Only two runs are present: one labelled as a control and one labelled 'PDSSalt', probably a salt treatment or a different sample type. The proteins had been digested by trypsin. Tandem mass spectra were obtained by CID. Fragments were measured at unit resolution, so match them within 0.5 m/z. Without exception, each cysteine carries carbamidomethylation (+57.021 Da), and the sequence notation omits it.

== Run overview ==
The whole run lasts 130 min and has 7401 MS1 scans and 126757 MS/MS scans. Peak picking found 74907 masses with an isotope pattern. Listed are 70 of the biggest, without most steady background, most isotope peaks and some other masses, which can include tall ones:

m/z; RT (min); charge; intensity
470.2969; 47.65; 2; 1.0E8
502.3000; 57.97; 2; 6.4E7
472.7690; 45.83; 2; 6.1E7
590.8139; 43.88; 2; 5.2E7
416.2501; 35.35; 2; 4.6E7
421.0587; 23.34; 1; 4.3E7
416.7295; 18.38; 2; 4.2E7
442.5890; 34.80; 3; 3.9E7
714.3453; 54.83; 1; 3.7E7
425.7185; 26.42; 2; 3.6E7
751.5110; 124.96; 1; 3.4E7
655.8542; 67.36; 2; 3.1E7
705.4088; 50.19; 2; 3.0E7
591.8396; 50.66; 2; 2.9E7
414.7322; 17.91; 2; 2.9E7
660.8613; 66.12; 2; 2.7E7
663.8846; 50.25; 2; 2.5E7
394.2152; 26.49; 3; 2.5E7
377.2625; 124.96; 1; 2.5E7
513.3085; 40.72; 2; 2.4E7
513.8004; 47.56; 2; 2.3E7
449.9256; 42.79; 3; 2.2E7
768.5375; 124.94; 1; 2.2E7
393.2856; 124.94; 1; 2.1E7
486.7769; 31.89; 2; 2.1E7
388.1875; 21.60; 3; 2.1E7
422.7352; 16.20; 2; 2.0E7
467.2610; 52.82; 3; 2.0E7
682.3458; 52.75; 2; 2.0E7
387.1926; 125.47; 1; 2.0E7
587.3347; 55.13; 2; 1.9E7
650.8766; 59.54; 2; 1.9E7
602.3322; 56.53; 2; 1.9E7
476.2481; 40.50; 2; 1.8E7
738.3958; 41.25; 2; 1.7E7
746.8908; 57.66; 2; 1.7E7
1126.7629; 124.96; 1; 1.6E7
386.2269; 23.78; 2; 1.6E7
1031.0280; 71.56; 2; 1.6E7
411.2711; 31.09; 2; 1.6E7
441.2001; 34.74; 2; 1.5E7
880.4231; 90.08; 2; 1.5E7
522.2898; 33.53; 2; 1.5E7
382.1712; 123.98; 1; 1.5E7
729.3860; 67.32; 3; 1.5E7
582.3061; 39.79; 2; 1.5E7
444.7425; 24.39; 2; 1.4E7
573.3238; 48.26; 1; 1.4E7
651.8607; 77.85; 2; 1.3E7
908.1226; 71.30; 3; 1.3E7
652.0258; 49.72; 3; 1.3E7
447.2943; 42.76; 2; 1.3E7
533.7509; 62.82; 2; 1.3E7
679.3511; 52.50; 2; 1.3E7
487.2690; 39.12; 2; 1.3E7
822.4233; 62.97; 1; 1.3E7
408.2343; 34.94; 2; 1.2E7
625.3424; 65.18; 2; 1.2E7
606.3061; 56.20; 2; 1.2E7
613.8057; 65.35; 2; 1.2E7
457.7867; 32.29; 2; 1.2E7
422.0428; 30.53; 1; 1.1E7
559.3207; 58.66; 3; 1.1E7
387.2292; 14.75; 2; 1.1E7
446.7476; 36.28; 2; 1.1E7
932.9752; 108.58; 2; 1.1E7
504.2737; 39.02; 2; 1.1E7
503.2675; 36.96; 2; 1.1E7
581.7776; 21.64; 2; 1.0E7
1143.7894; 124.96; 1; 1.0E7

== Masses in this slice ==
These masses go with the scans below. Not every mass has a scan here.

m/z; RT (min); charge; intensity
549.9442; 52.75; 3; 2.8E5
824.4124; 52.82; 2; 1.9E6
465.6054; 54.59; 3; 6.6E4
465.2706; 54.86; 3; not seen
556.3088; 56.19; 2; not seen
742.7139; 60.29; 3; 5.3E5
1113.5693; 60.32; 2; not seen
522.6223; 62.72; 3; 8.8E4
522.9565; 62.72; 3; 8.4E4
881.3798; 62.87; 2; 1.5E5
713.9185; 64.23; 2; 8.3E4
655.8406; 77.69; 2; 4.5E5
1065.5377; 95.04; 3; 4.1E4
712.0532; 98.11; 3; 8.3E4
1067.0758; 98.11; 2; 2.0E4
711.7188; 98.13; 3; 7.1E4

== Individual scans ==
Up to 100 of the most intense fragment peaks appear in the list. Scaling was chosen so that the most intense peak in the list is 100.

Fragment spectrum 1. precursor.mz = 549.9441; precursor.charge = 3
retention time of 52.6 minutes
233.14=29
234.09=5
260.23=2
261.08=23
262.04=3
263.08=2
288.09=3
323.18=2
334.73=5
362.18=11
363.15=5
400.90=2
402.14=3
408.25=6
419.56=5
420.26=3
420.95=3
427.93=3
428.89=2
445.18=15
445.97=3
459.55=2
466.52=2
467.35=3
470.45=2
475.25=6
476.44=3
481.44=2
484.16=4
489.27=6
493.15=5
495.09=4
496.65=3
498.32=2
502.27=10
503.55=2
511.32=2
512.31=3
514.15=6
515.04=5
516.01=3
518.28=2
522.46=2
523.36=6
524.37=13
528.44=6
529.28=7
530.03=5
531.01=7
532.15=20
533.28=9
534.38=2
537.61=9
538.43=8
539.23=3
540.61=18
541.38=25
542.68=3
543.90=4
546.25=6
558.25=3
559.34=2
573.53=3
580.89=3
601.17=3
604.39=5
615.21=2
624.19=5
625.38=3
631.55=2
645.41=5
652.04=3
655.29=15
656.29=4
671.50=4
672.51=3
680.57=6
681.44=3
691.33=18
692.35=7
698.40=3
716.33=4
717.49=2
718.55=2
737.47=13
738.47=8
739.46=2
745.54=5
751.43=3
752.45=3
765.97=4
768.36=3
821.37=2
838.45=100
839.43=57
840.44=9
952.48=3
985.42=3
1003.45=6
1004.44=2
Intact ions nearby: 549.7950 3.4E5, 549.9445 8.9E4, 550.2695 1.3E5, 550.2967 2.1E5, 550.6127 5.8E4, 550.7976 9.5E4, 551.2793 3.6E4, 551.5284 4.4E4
Explained peaks:
m/z 489.27: y4
m/z 546.25: y5 +G
m/z 645.41: y6 +V
m/z 1003.45: b10
m/z 737.47: b15²⁺
m/z 502.27: b5 or b10²⁺
m/z 1004.44: b10 isotope
Possible identities:
- GTETIDVTDAVGSNIR | strong, 90%

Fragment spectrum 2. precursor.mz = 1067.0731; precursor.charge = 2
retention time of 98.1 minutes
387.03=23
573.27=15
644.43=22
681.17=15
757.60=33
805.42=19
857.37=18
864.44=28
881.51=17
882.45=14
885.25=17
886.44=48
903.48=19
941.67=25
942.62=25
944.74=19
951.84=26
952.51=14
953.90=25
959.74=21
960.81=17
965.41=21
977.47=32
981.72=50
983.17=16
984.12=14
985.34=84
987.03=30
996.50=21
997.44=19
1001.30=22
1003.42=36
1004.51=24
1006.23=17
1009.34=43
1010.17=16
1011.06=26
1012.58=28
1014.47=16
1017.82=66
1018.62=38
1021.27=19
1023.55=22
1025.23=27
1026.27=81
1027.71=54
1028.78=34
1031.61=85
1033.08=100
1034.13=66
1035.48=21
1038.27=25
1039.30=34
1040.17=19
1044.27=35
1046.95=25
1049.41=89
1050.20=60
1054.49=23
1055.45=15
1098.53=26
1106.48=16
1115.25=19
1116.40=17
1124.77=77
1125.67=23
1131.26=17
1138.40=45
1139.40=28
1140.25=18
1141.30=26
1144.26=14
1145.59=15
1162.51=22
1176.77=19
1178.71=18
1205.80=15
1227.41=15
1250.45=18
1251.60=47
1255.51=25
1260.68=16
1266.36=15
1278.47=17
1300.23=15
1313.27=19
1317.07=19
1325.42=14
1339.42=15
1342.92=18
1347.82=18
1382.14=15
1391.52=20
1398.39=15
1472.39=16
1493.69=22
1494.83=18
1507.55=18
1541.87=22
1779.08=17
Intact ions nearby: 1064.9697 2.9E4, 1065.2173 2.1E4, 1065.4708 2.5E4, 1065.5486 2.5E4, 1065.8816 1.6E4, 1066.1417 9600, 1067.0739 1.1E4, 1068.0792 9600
Explained peaks:
m/z 387.03: y3 +LVR
m/z 573.27: y5 +GE
m/z 644.43: y6 +A
m/z 757.60: y7 +L
m/z 886.44: y8 +E
m/z 1049.41: y9 +Y
m/z 1162.51: y10 +L
m/z 1493.69: y13 +DES
m/z 953.90: y17²⁺
m/z 1145.59: y10-NH3
m/z 1494.83: y13 isotope
Possible identities:
- LLQATLDESLYELAGELVR | strong, 85%
- none of these | very weak, 15%

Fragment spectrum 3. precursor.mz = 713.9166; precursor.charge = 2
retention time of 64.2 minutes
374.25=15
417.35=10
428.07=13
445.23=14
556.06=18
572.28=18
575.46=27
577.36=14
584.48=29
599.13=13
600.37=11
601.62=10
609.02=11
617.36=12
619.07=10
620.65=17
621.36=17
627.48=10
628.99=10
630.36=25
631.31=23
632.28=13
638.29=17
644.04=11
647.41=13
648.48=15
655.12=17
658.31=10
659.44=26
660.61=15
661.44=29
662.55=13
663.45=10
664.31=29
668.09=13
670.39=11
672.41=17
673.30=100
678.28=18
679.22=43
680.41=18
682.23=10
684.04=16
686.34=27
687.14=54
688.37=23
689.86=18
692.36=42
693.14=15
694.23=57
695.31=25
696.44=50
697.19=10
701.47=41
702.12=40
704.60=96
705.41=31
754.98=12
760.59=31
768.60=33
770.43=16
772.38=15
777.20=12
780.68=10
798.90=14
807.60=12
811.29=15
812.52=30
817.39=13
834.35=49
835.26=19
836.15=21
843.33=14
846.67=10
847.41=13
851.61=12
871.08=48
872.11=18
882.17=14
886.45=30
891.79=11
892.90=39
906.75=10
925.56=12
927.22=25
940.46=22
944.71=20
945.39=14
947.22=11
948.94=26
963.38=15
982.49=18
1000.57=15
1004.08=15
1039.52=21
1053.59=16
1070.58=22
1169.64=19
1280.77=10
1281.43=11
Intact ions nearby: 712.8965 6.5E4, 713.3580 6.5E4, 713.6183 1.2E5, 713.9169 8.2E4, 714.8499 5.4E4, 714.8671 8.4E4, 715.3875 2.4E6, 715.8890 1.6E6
Explained peaks:
m/z 374.25: y3 +QVK
m/z 445.23: y4 +A
m/z 659.44: y6 +DV
m/z 772.38: y7 +L
m/z 886.45: y8 +N
m/z 1070.58: y10 +AL
m/z 1169.64: y11 +V
m/z 768.60: b8
m/z 1053.59: b11 +DVA
m/z 1280.77: b13 +QV
m/z 704.60: precursor-H2O²⁺
m/z 660.61: y6 isotope
Possible identities:
- SGLVALNLDVAQVK | very strong, 99%

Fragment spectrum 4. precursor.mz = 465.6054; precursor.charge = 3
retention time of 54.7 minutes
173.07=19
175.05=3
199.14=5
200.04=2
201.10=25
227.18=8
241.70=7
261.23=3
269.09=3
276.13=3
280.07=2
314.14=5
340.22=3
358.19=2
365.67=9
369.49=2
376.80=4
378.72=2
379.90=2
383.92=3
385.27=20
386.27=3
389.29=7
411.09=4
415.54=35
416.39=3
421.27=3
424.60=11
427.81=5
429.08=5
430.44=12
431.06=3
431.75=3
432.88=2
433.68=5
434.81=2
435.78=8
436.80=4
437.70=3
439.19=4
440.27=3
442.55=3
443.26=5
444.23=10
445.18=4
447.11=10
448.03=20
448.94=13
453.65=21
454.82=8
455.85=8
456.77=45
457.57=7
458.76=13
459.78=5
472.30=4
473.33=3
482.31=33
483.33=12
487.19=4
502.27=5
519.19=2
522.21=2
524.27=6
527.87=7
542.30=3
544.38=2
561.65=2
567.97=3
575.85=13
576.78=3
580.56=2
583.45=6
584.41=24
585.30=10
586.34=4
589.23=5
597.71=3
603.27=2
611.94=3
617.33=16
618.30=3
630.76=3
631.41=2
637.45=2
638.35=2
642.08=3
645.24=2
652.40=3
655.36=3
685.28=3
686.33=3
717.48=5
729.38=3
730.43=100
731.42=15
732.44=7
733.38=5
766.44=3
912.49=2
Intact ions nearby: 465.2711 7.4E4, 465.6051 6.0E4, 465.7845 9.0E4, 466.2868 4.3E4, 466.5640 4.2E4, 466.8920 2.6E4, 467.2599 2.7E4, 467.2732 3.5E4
Explained peaks:
m/z 175.05: y1 +R
m/z 385.27: y3 +PL
m/z 482.31: y4 +P
m/z 435.78: y7²⁺ +NNC
m/z 584.41: y10²⁺ +ILA
m/z 227.18: b2 +LI
m/z 340.22: b3 +I
m/z 912.49: b8
m/z 456.77: b8²⁺
m/z 448.03: b8-H2O²⁺
m/z 386.27: y3 isotope
m/z 483.33: y4 isotope
Possible identities:
- LIILANNCPPLR via the M+1 peak | very strong, 99%

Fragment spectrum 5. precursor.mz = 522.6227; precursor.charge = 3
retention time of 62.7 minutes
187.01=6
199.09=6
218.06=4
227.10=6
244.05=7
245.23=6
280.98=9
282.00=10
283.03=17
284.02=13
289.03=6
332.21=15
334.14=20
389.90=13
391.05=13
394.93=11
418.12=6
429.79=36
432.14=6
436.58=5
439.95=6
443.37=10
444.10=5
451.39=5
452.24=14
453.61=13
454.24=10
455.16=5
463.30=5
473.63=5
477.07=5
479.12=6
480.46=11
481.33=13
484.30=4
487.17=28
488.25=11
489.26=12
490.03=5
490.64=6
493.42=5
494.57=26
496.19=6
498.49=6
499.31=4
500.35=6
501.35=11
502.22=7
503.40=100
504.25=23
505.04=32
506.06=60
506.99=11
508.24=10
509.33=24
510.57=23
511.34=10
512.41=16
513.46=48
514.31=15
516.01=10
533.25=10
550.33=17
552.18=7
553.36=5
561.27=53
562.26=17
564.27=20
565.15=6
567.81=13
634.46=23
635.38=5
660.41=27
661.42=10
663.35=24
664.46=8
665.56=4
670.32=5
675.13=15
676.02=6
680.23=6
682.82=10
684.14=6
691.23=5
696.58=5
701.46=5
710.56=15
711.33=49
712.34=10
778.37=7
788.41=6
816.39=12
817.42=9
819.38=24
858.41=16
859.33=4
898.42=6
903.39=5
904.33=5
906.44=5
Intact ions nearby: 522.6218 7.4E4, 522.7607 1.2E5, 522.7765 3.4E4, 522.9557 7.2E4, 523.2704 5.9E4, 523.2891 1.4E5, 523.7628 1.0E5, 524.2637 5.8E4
Explained peaks:
m/z 218.06: y2 +AK
m/z 432.14: y4 +DV
m/z 561.27: y5 +E
m/z 660.41: y6 +V
m/z 788.41: y7 +Q
m/z 394.93: y7²⁺
m/z 903.39: y8 +D
m/z 452.24: y8²⁺
m/z 550.33: b5
m/z 663.35: b6 +L
m/z 778.37: b7 +D
m/z 389.90: b7²⁺
m/z 906.44: b8 +Q
m/z 503.40: b9²⁺ +V
m/z 567.81: b10²⁺ +E
m/z 675.13: b12²⁺ +DV
m/z 710.56: b13²⁺ +A
m/z 332.21: b3-H2O or b6²⁺
m/z 562.26: y5 isotope
m/z 661.42: y6 isotope
m/z 664.46: b6 isotope
Possible identities:
- HVISLLDQVEDVAK | very strong, 99%

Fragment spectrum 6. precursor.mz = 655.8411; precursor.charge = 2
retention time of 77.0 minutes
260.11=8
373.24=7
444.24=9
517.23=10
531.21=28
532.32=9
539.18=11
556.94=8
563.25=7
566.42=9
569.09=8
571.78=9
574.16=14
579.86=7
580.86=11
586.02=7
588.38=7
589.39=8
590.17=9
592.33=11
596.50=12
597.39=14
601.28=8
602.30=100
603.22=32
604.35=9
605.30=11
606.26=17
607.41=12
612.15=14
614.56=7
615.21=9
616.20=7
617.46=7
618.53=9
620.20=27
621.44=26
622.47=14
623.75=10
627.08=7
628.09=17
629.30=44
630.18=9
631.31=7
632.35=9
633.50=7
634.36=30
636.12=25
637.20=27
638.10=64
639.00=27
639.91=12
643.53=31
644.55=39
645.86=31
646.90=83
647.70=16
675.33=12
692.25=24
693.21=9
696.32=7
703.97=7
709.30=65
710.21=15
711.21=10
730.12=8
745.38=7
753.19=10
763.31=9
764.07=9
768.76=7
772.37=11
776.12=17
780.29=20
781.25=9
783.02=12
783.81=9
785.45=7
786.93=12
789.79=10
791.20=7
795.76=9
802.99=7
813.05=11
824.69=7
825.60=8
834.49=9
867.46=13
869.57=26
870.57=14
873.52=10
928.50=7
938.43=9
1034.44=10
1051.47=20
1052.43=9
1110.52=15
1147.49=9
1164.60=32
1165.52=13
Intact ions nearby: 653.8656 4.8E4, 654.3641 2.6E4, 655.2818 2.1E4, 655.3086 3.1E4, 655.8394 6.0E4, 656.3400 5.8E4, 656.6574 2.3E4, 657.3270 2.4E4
Explained peaks:
m/z 373.24: y3 +LIQ
m/z 444.24: y4 +A
m/z 531.21: y5 +S
m/z 602.30: y6 +A
m/z 772.37: y8 +GI
m/z 539.18: b4
m/z 709.30: b6 +GI
m/z 780.29: b7 +A
m/z 938.43: b9 +SA
m/z 1051.47: b10 +L
m/z 1164.60: b11 +I
m/z 692.25: b6-NH3
m/z 763.31: b7-NH3
m/z 1034.44: b10-NH3
m/z 1147.49: y11 or b11-NH3
m/z 646.90: precursor-H2O²⁺
m/z 532.32: y5 isotope
m/z 603.22: y6 isotope
m/z 693.21: b6-NH3 isotope
m/z 710.21: b6 isotope
m/z 781.25: b7 isotope
m/z 1052.43: b10 isotope
m/z 1165.52: b11 isotope
Possible identities:
- YNNFGIASALIQ | very strong, 99%

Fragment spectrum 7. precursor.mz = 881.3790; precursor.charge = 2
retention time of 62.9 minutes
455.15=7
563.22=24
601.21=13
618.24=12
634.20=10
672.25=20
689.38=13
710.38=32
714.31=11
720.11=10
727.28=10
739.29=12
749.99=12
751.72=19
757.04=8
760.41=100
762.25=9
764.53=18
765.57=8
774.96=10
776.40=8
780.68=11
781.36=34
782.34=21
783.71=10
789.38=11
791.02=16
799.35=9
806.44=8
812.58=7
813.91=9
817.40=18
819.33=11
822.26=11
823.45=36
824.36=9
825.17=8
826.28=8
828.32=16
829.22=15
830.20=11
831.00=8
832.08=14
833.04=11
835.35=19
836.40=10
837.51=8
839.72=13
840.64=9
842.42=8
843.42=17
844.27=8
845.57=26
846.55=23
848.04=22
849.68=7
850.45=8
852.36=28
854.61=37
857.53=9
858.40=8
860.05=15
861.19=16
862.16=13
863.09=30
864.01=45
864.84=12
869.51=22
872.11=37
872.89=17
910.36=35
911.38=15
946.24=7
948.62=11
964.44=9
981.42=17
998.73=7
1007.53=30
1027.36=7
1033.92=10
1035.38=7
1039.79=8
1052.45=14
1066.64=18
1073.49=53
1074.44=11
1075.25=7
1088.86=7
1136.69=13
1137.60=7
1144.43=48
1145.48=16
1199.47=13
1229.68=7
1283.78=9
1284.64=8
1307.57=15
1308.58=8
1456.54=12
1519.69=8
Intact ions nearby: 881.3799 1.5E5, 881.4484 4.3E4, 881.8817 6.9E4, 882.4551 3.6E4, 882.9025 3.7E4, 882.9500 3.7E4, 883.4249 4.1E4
Explained peaks:
m/z 563.22: y4
m/z 710.38: y5 +F
m/z 781.36: y6 +A
m/z 910.36: y7 +E
m/z 1073.49: y8 +Y
m/z 1144.43: y9 +A
m/z 1307.57: y10 +Y
m/z 1519.69: y12 +PD
m/z 760.41: y12²⁺
m/z 817.40: y13²⁺ +N
m/z 455.15: b5
m/z 618.24: b6 +Y
m/z 689.38: b7 +A
m/z 852.36: b8 +Y
m/z 981.42: b9 +E
m/z 1052.45: b10 +A
m/z 1199.47: b11 +F
m/z 1456.54: b13 +EQ
m/z 601.21: b6-NH3
m/z 672.25: b7-NH3
m/z 835.35: b8-NH3
m/z 1035.38: b10-NH3
m/z 872.11: precursor-H2O²⁺
m/z 782.34: y6 isotope
m/z 836.40: b8-NH3 isotope
m/z 911.38: y7 isotope
m/z 1074.44: y8 isotope
m/z 1145.48: y9 isotope
m/z 1308.58: y10 isotope
Possible identities:
- AGNPDYAYEAFEQMR | very strong, 99%

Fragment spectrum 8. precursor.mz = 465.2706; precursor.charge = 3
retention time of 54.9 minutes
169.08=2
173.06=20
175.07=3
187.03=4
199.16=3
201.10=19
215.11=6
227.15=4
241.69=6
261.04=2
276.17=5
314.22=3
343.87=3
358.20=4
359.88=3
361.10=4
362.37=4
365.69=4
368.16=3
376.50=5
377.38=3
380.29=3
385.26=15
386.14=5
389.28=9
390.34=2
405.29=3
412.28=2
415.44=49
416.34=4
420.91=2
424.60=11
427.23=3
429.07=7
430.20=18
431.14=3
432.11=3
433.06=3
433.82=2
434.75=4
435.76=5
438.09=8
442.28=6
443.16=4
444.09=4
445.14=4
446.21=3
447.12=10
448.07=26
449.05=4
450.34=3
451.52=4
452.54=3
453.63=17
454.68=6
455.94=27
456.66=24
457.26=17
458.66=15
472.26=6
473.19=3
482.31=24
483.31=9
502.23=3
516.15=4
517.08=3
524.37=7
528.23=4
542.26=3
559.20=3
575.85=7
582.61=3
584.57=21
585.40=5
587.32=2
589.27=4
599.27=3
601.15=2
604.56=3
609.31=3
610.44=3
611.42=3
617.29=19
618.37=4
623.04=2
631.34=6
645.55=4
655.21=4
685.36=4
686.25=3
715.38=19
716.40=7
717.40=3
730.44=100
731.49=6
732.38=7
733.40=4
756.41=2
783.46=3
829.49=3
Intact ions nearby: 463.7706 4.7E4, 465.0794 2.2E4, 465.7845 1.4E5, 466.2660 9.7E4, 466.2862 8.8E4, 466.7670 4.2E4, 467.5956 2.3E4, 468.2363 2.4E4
Explained peaks:
m/z 175.07: y1 +R
m/z 385.26: y3 +PL
m/z 482.31: y4 +P
m/z 756.41: y6 +NC
m/z 584.57: y10²⁺
m/z 227.15: b2 +LI
m/z 524.37: b5 +ILA
m/z 456.66: b8²⁺ +NNC
m/z 386.14: y3 isotope
m/z 483.31: y4 isotope
Possible identities:
- LIILANNCPPLR | strong, 90%

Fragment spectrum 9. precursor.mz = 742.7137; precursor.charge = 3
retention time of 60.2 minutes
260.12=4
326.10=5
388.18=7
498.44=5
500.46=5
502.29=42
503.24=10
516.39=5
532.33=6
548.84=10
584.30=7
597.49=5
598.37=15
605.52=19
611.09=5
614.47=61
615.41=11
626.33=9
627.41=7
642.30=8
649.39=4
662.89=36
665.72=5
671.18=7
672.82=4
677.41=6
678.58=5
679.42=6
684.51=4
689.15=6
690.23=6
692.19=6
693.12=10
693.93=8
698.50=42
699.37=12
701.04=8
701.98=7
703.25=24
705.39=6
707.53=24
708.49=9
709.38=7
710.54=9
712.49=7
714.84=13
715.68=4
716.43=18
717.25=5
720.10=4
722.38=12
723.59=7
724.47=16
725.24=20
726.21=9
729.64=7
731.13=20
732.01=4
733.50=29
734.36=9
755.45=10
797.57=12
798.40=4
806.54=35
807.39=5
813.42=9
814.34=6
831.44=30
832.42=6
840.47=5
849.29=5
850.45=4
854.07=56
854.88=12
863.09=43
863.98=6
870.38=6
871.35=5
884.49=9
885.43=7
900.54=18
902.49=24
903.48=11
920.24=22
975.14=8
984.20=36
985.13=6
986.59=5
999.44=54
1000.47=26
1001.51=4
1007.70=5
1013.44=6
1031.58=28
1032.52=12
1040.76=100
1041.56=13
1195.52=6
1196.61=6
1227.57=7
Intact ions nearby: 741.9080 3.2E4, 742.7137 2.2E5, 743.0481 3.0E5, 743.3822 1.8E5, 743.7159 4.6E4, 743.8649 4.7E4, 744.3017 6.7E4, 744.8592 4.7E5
Explained peaks:
m/z 260.12: y2 +LK
m/z 388.18: y3 +Q
m/z 502.29: y4 +N
m/z 615.41: y5 +L
m/z 716.43: y6 +T
m/z 831.44: y7 +D
m/z 902.49: y8 +A
m/z 516.39: y9²⁺ +E
m/z 1227.57: y11 +PV
m/z 614.47: y11²⁺
m/z 626.33: b5
m/z 755.45: b6 +E
m/z 870.38: b7 +D
m/z 999.44: b8 +E
m/z 548.84: b9²⁺ +P
m/z 1195.52: b10 +V
m/z 662.89: b11²⁺ +E
m/z 698.50: b12²⁺ +A
m/z 806.54: b14²⁺ +DT
m/z 863.09: b15²⁺ +L
m/z 920.24: b16²⁺ +N
m/z 984.20: b17²⁺ +Q
m/z 1040.76: b18²⁺ +L
m/z 813.42: y7-H2O
m/z 884.49: y8-H2O
m/z 605.52: y11-H2O²⁺
m/z 797.57: b14-H2O²⁺
m/z 854.07: b15-H2O²⁺
m/z 1031.58: y9 or b18-H2O²⁺
m/z 503.24: y4 isotope
m/z 717.25: y6 isotope
m/z 814.34: y7-H2O isotope
m/z 832.42: y7 isotope
m/z 903.48: y8 isotope
m/z 1000.47: b8 isotope
m/z 1196.61: b10 isotope
Possible identities:
- HVIYIEDEPVEADTLNQLK | very strong, 99%

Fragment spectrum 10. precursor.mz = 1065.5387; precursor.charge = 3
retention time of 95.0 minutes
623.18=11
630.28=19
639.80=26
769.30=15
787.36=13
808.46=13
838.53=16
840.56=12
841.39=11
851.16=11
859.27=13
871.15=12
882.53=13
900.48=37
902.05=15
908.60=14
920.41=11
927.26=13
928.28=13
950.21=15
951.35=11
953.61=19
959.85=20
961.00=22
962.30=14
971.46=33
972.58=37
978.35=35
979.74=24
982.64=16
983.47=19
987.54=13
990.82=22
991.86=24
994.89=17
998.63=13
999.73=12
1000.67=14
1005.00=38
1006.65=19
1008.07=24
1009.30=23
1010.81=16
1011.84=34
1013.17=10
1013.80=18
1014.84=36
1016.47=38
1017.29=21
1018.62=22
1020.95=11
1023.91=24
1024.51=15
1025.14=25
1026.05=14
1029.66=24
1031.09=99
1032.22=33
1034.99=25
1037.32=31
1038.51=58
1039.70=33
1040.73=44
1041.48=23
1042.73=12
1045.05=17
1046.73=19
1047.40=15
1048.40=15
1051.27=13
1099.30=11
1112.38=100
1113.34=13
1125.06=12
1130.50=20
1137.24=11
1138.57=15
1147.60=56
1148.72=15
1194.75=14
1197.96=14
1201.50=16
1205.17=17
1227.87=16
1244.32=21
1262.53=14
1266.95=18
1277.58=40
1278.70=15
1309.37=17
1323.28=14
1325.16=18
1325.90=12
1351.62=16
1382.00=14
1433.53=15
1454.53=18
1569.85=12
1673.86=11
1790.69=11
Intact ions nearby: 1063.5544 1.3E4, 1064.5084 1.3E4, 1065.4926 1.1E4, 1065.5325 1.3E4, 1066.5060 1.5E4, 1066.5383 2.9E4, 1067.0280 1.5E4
Explained peaks:
m/z 808.46: y7
m/z 978.35: y9 +GL
m/z 1277.58: y12 +PTT
m/z 927.26: y17²⁺
m/z 1112.38: y21²⁺
m/z 1147.60: y22²⁺ +A
m/z 1325.16: y25²⁺ +ELI
m/z 787.36: b7
m/z 900.48: b8 +I
m/z 971.46: b9 +A
m/z 1137.24: b22²⁺
m/z 769.30: b7-H2O
m/z 1278.70: y12 isotope
Possible identities:
- LSLACELIASPSVIFADEPTTGLDAFQAEK via the M+1 peak | strong, 85%
- none of these | very weak, 15%

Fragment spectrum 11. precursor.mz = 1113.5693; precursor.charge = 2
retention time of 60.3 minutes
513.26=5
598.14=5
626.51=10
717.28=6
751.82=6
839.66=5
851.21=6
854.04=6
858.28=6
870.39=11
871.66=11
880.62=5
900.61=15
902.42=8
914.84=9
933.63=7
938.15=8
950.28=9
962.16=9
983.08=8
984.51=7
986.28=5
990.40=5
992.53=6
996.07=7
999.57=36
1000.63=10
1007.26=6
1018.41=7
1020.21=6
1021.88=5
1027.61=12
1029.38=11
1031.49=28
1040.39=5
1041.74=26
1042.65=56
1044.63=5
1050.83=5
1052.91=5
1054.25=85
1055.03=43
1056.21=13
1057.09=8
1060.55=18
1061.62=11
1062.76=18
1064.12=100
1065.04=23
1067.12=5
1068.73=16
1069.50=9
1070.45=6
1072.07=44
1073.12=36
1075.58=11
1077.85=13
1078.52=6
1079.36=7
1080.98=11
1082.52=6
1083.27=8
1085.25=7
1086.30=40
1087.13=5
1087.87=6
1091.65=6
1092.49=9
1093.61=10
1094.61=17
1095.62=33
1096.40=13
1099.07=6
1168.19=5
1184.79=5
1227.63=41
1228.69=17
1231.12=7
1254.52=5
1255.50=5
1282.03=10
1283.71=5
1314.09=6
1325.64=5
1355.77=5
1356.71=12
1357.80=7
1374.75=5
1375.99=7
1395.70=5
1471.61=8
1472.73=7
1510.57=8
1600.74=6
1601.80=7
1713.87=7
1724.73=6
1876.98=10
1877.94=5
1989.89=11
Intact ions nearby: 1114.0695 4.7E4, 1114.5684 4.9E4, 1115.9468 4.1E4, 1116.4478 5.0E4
The same neutral mass as scan 9, at another charge and at about the same time. Shared peaks include scan 9's b5, b7, b8, y8 and y11.
Explained peaks:
m/z 902.42: y8
m/z 1031.49: y9 +E
m/z 1227.63: y11 +PV
m/z 1356.71: y12 +E
m/z 1471.61: y13 +D
m/z 1600.74: y14 +E
m/z 1713.87: y15 +I
m/z 1876.98: y16 +Y
m/z 1989.89: y17 +I
m/z 513.26: b4
m/z 626.51: b5 +I
m/z 870.39: b7 +ED
m/z 999.57: b8 +E
m/z 1395.70: b12
m/z 1510.57: b13 +D
m/z 1724.73: b15 +TL
m/z 1078.52: b9-H2O
m/z 1000.63: b8 isotope
m/z 1228.69: y11 isotope
m/z 1357.80: y12 isotope
m/z 1472.73: y13 isotope
m/z 1601.80: y14 isotope
m/z 1877.94: y16 isotope
Possible identities:
- HVIYIEDEPVEADTLNQLK | strong, 90%

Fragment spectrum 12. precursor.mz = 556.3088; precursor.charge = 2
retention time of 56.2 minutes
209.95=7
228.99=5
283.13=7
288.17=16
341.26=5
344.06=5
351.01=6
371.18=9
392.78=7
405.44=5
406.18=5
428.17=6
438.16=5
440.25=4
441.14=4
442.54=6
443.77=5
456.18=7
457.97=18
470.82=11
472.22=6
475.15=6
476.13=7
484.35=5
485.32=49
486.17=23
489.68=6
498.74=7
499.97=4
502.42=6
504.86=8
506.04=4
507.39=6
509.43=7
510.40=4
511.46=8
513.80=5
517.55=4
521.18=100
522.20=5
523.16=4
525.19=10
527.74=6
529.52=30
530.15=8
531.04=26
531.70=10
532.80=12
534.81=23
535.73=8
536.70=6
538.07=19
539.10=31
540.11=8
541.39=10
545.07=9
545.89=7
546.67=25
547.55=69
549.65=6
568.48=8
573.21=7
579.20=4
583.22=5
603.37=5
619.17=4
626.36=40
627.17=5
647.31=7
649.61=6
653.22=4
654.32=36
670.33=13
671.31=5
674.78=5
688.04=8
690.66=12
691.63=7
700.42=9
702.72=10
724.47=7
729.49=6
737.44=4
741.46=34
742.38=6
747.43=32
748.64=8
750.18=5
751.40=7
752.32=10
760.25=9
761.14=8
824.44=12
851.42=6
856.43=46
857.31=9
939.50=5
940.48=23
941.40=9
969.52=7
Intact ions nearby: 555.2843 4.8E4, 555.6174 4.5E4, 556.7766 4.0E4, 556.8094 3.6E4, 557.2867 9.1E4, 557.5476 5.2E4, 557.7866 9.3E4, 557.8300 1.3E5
Explained peaks:
m/z 288.17: y2 +LR
m/z 626.36: y6
m/z 741.46: y7 +D
m/z 856.43: y8 +D
m/z 969.52: y9 +L
m/z 485.32: y9²⁺
m/z 521.18: y10²⁺ +A
m/z 371.18: b4
m/z 583.22: b6 +DP
m/z 654.32: b7 +A
m/z 824.44: b9 +GL
m/z 440.25: y4-H2O
m/z 547.55: precursor-H2O²⁺
m/z 627.17: y6 isotope
m/z 742.38: y7 isotope
m/z 857.31: y8 isotope
Possible identities:
- AALDDPAGLLR | very strong, 99%

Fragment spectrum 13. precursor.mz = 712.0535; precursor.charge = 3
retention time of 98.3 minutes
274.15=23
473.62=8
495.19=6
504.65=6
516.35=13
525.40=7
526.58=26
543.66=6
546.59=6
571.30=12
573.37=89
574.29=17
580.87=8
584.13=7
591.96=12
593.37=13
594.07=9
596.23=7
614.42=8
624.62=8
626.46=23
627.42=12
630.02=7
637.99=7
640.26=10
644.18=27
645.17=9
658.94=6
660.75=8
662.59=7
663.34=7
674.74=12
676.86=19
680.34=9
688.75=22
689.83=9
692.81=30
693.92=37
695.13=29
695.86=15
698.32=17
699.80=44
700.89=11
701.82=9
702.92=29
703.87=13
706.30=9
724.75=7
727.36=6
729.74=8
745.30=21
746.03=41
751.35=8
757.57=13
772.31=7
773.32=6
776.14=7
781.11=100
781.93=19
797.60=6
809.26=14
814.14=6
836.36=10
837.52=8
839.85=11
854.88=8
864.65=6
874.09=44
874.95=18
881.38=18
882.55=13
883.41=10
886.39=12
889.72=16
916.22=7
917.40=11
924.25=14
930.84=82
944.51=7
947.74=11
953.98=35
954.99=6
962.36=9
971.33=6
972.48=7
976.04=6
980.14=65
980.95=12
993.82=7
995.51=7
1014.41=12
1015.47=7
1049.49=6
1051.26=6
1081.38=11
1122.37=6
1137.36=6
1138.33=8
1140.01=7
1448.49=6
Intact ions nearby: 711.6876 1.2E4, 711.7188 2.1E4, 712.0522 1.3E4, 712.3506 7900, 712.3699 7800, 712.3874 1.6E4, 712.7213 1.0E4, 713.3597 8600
Explained peaks:
m/z 274.15: y2 +VR
m/z 516.35: y4 +EL
m/z 573.37: y5 +G
m/z 644.18: y6 +A
m/z 757.57: y7 +L
m/z 886.39: y8 +E
m/z 1049.49: y9 +Y
m/z 525.40: y9²⁺
m/z 854.88: y15²⁺
m/z 953.98: y17²⁺ +QA
m/z 640.26: b6
m/z 624.62: b11²⁺
m/z 688.75: b12²⁺ +E
m/z 745.30: b13²⁺ +L
m/z 781.11: b14²⁺ +A
m/z 809.26: b15²⁺ +G
m/z 874.09: b16²⁺ +E
m/z 930.84: b17²⁺ +L
m/z 980.14: b18²⁺ +V
m/z 574.29: y5 isotope
m/z 645.17: y6 isotope
Possible identities:
- LLQATLDESLYELAGELVR via the M+1 peak | very strong, 99%

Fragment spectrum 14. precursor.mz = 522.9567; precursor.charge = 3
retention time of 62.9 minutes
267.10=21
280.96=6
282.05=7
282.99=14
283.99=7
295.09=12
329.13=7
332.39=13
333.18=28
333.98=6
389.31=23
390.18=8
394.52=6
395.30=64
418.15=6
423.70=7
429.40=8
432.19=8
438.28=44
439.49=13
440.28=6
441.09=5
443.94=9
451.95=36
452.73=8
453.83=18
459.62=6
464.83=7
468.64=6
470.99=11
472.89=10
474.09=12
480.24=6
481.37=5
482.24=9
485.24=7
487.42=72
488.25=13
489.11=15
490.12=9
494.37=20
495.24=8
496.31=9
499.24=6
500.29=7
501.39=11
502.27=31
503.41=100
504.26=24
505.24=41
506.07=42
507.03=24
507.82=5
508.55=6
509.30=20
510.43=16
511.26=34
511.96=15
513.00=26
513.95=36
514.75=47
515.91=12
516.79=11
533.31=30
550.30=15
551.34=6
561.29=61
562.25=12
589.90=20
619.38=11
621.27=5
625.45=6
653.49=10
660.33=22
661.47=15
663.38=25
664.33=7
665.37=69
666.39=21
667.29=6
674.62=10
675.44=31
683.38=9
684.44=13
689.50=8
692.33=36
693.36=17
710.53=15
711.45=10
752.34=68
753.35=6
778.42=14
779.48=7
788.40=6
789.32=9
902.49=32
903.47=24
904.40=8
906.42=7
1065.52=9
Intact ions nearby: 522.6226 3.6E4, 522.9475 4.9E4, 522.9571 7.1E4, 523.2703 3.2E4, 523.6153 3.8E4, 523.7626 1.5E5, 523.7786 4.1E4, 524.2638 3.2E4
Explained peaks:
m/z 432.19: y4
m/z 561.29: y5 +E
m/z 660.33: y6 +V
m/z 788.40: y7 +Q
m/z 665.37: y12²⁺
m/z 550.30: b5
m/z 663.38: b6 +L
m/z 778.42: b7 +D
m/z 906.42: b8 +Q
m/z 453.83: b8²⁺
m/z 503.41: b9²⁺ +V
m/z 625.45: b11²⁺ +ED
m/z 710.53: b13²⁺ +VA
m/z 551.34: b5 isotope
m/z 562.25: y5 isotope
m/z 664.33: b6 isotope
m/z 779.48: b7 isotope
Possible identities:
- HVISLLDQVEDVAK via the M+1 peak | very strong, 99%

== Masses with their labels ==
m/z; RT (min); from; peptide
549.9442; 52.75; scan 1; GTETIDVTDAVGSNIR
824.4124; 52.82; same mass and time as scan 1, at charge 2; GTETIDVTDAVGSNIR
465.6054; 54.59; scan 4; LIILANNCPPLR via the M+1 peak
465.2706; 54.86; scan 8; LIILANNCPPLR
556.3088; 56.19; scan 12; AALDDPAGLLR
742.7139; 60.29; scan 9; HVIYIEDEPVEADTLNQLK
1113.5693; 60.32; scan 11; HVIYIEDEPVEADTLNQLK
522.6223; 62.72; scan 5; HVISLLDQVEDVAK
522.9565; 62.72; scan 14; HVISLLDQVEDVAK via the M+1 peak
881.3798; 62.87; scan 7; AGNPDYAYEAFEQMR
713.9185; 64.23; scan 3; SGLVALNLDVAQVK
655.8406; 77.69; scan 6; YNNFGIASALIQ
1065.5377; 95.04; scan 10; LSLACELIASPSVIFADEPTTGLDAFQAEK via the M+1 peak
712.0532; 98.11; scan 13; LLQATLDESLYELAGELVR via the M+1 peak
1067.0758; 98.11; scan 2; LLQATLDESLYELAGELVR
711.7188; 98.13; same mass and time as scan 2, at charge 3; LLQATLDESLYELAGELVR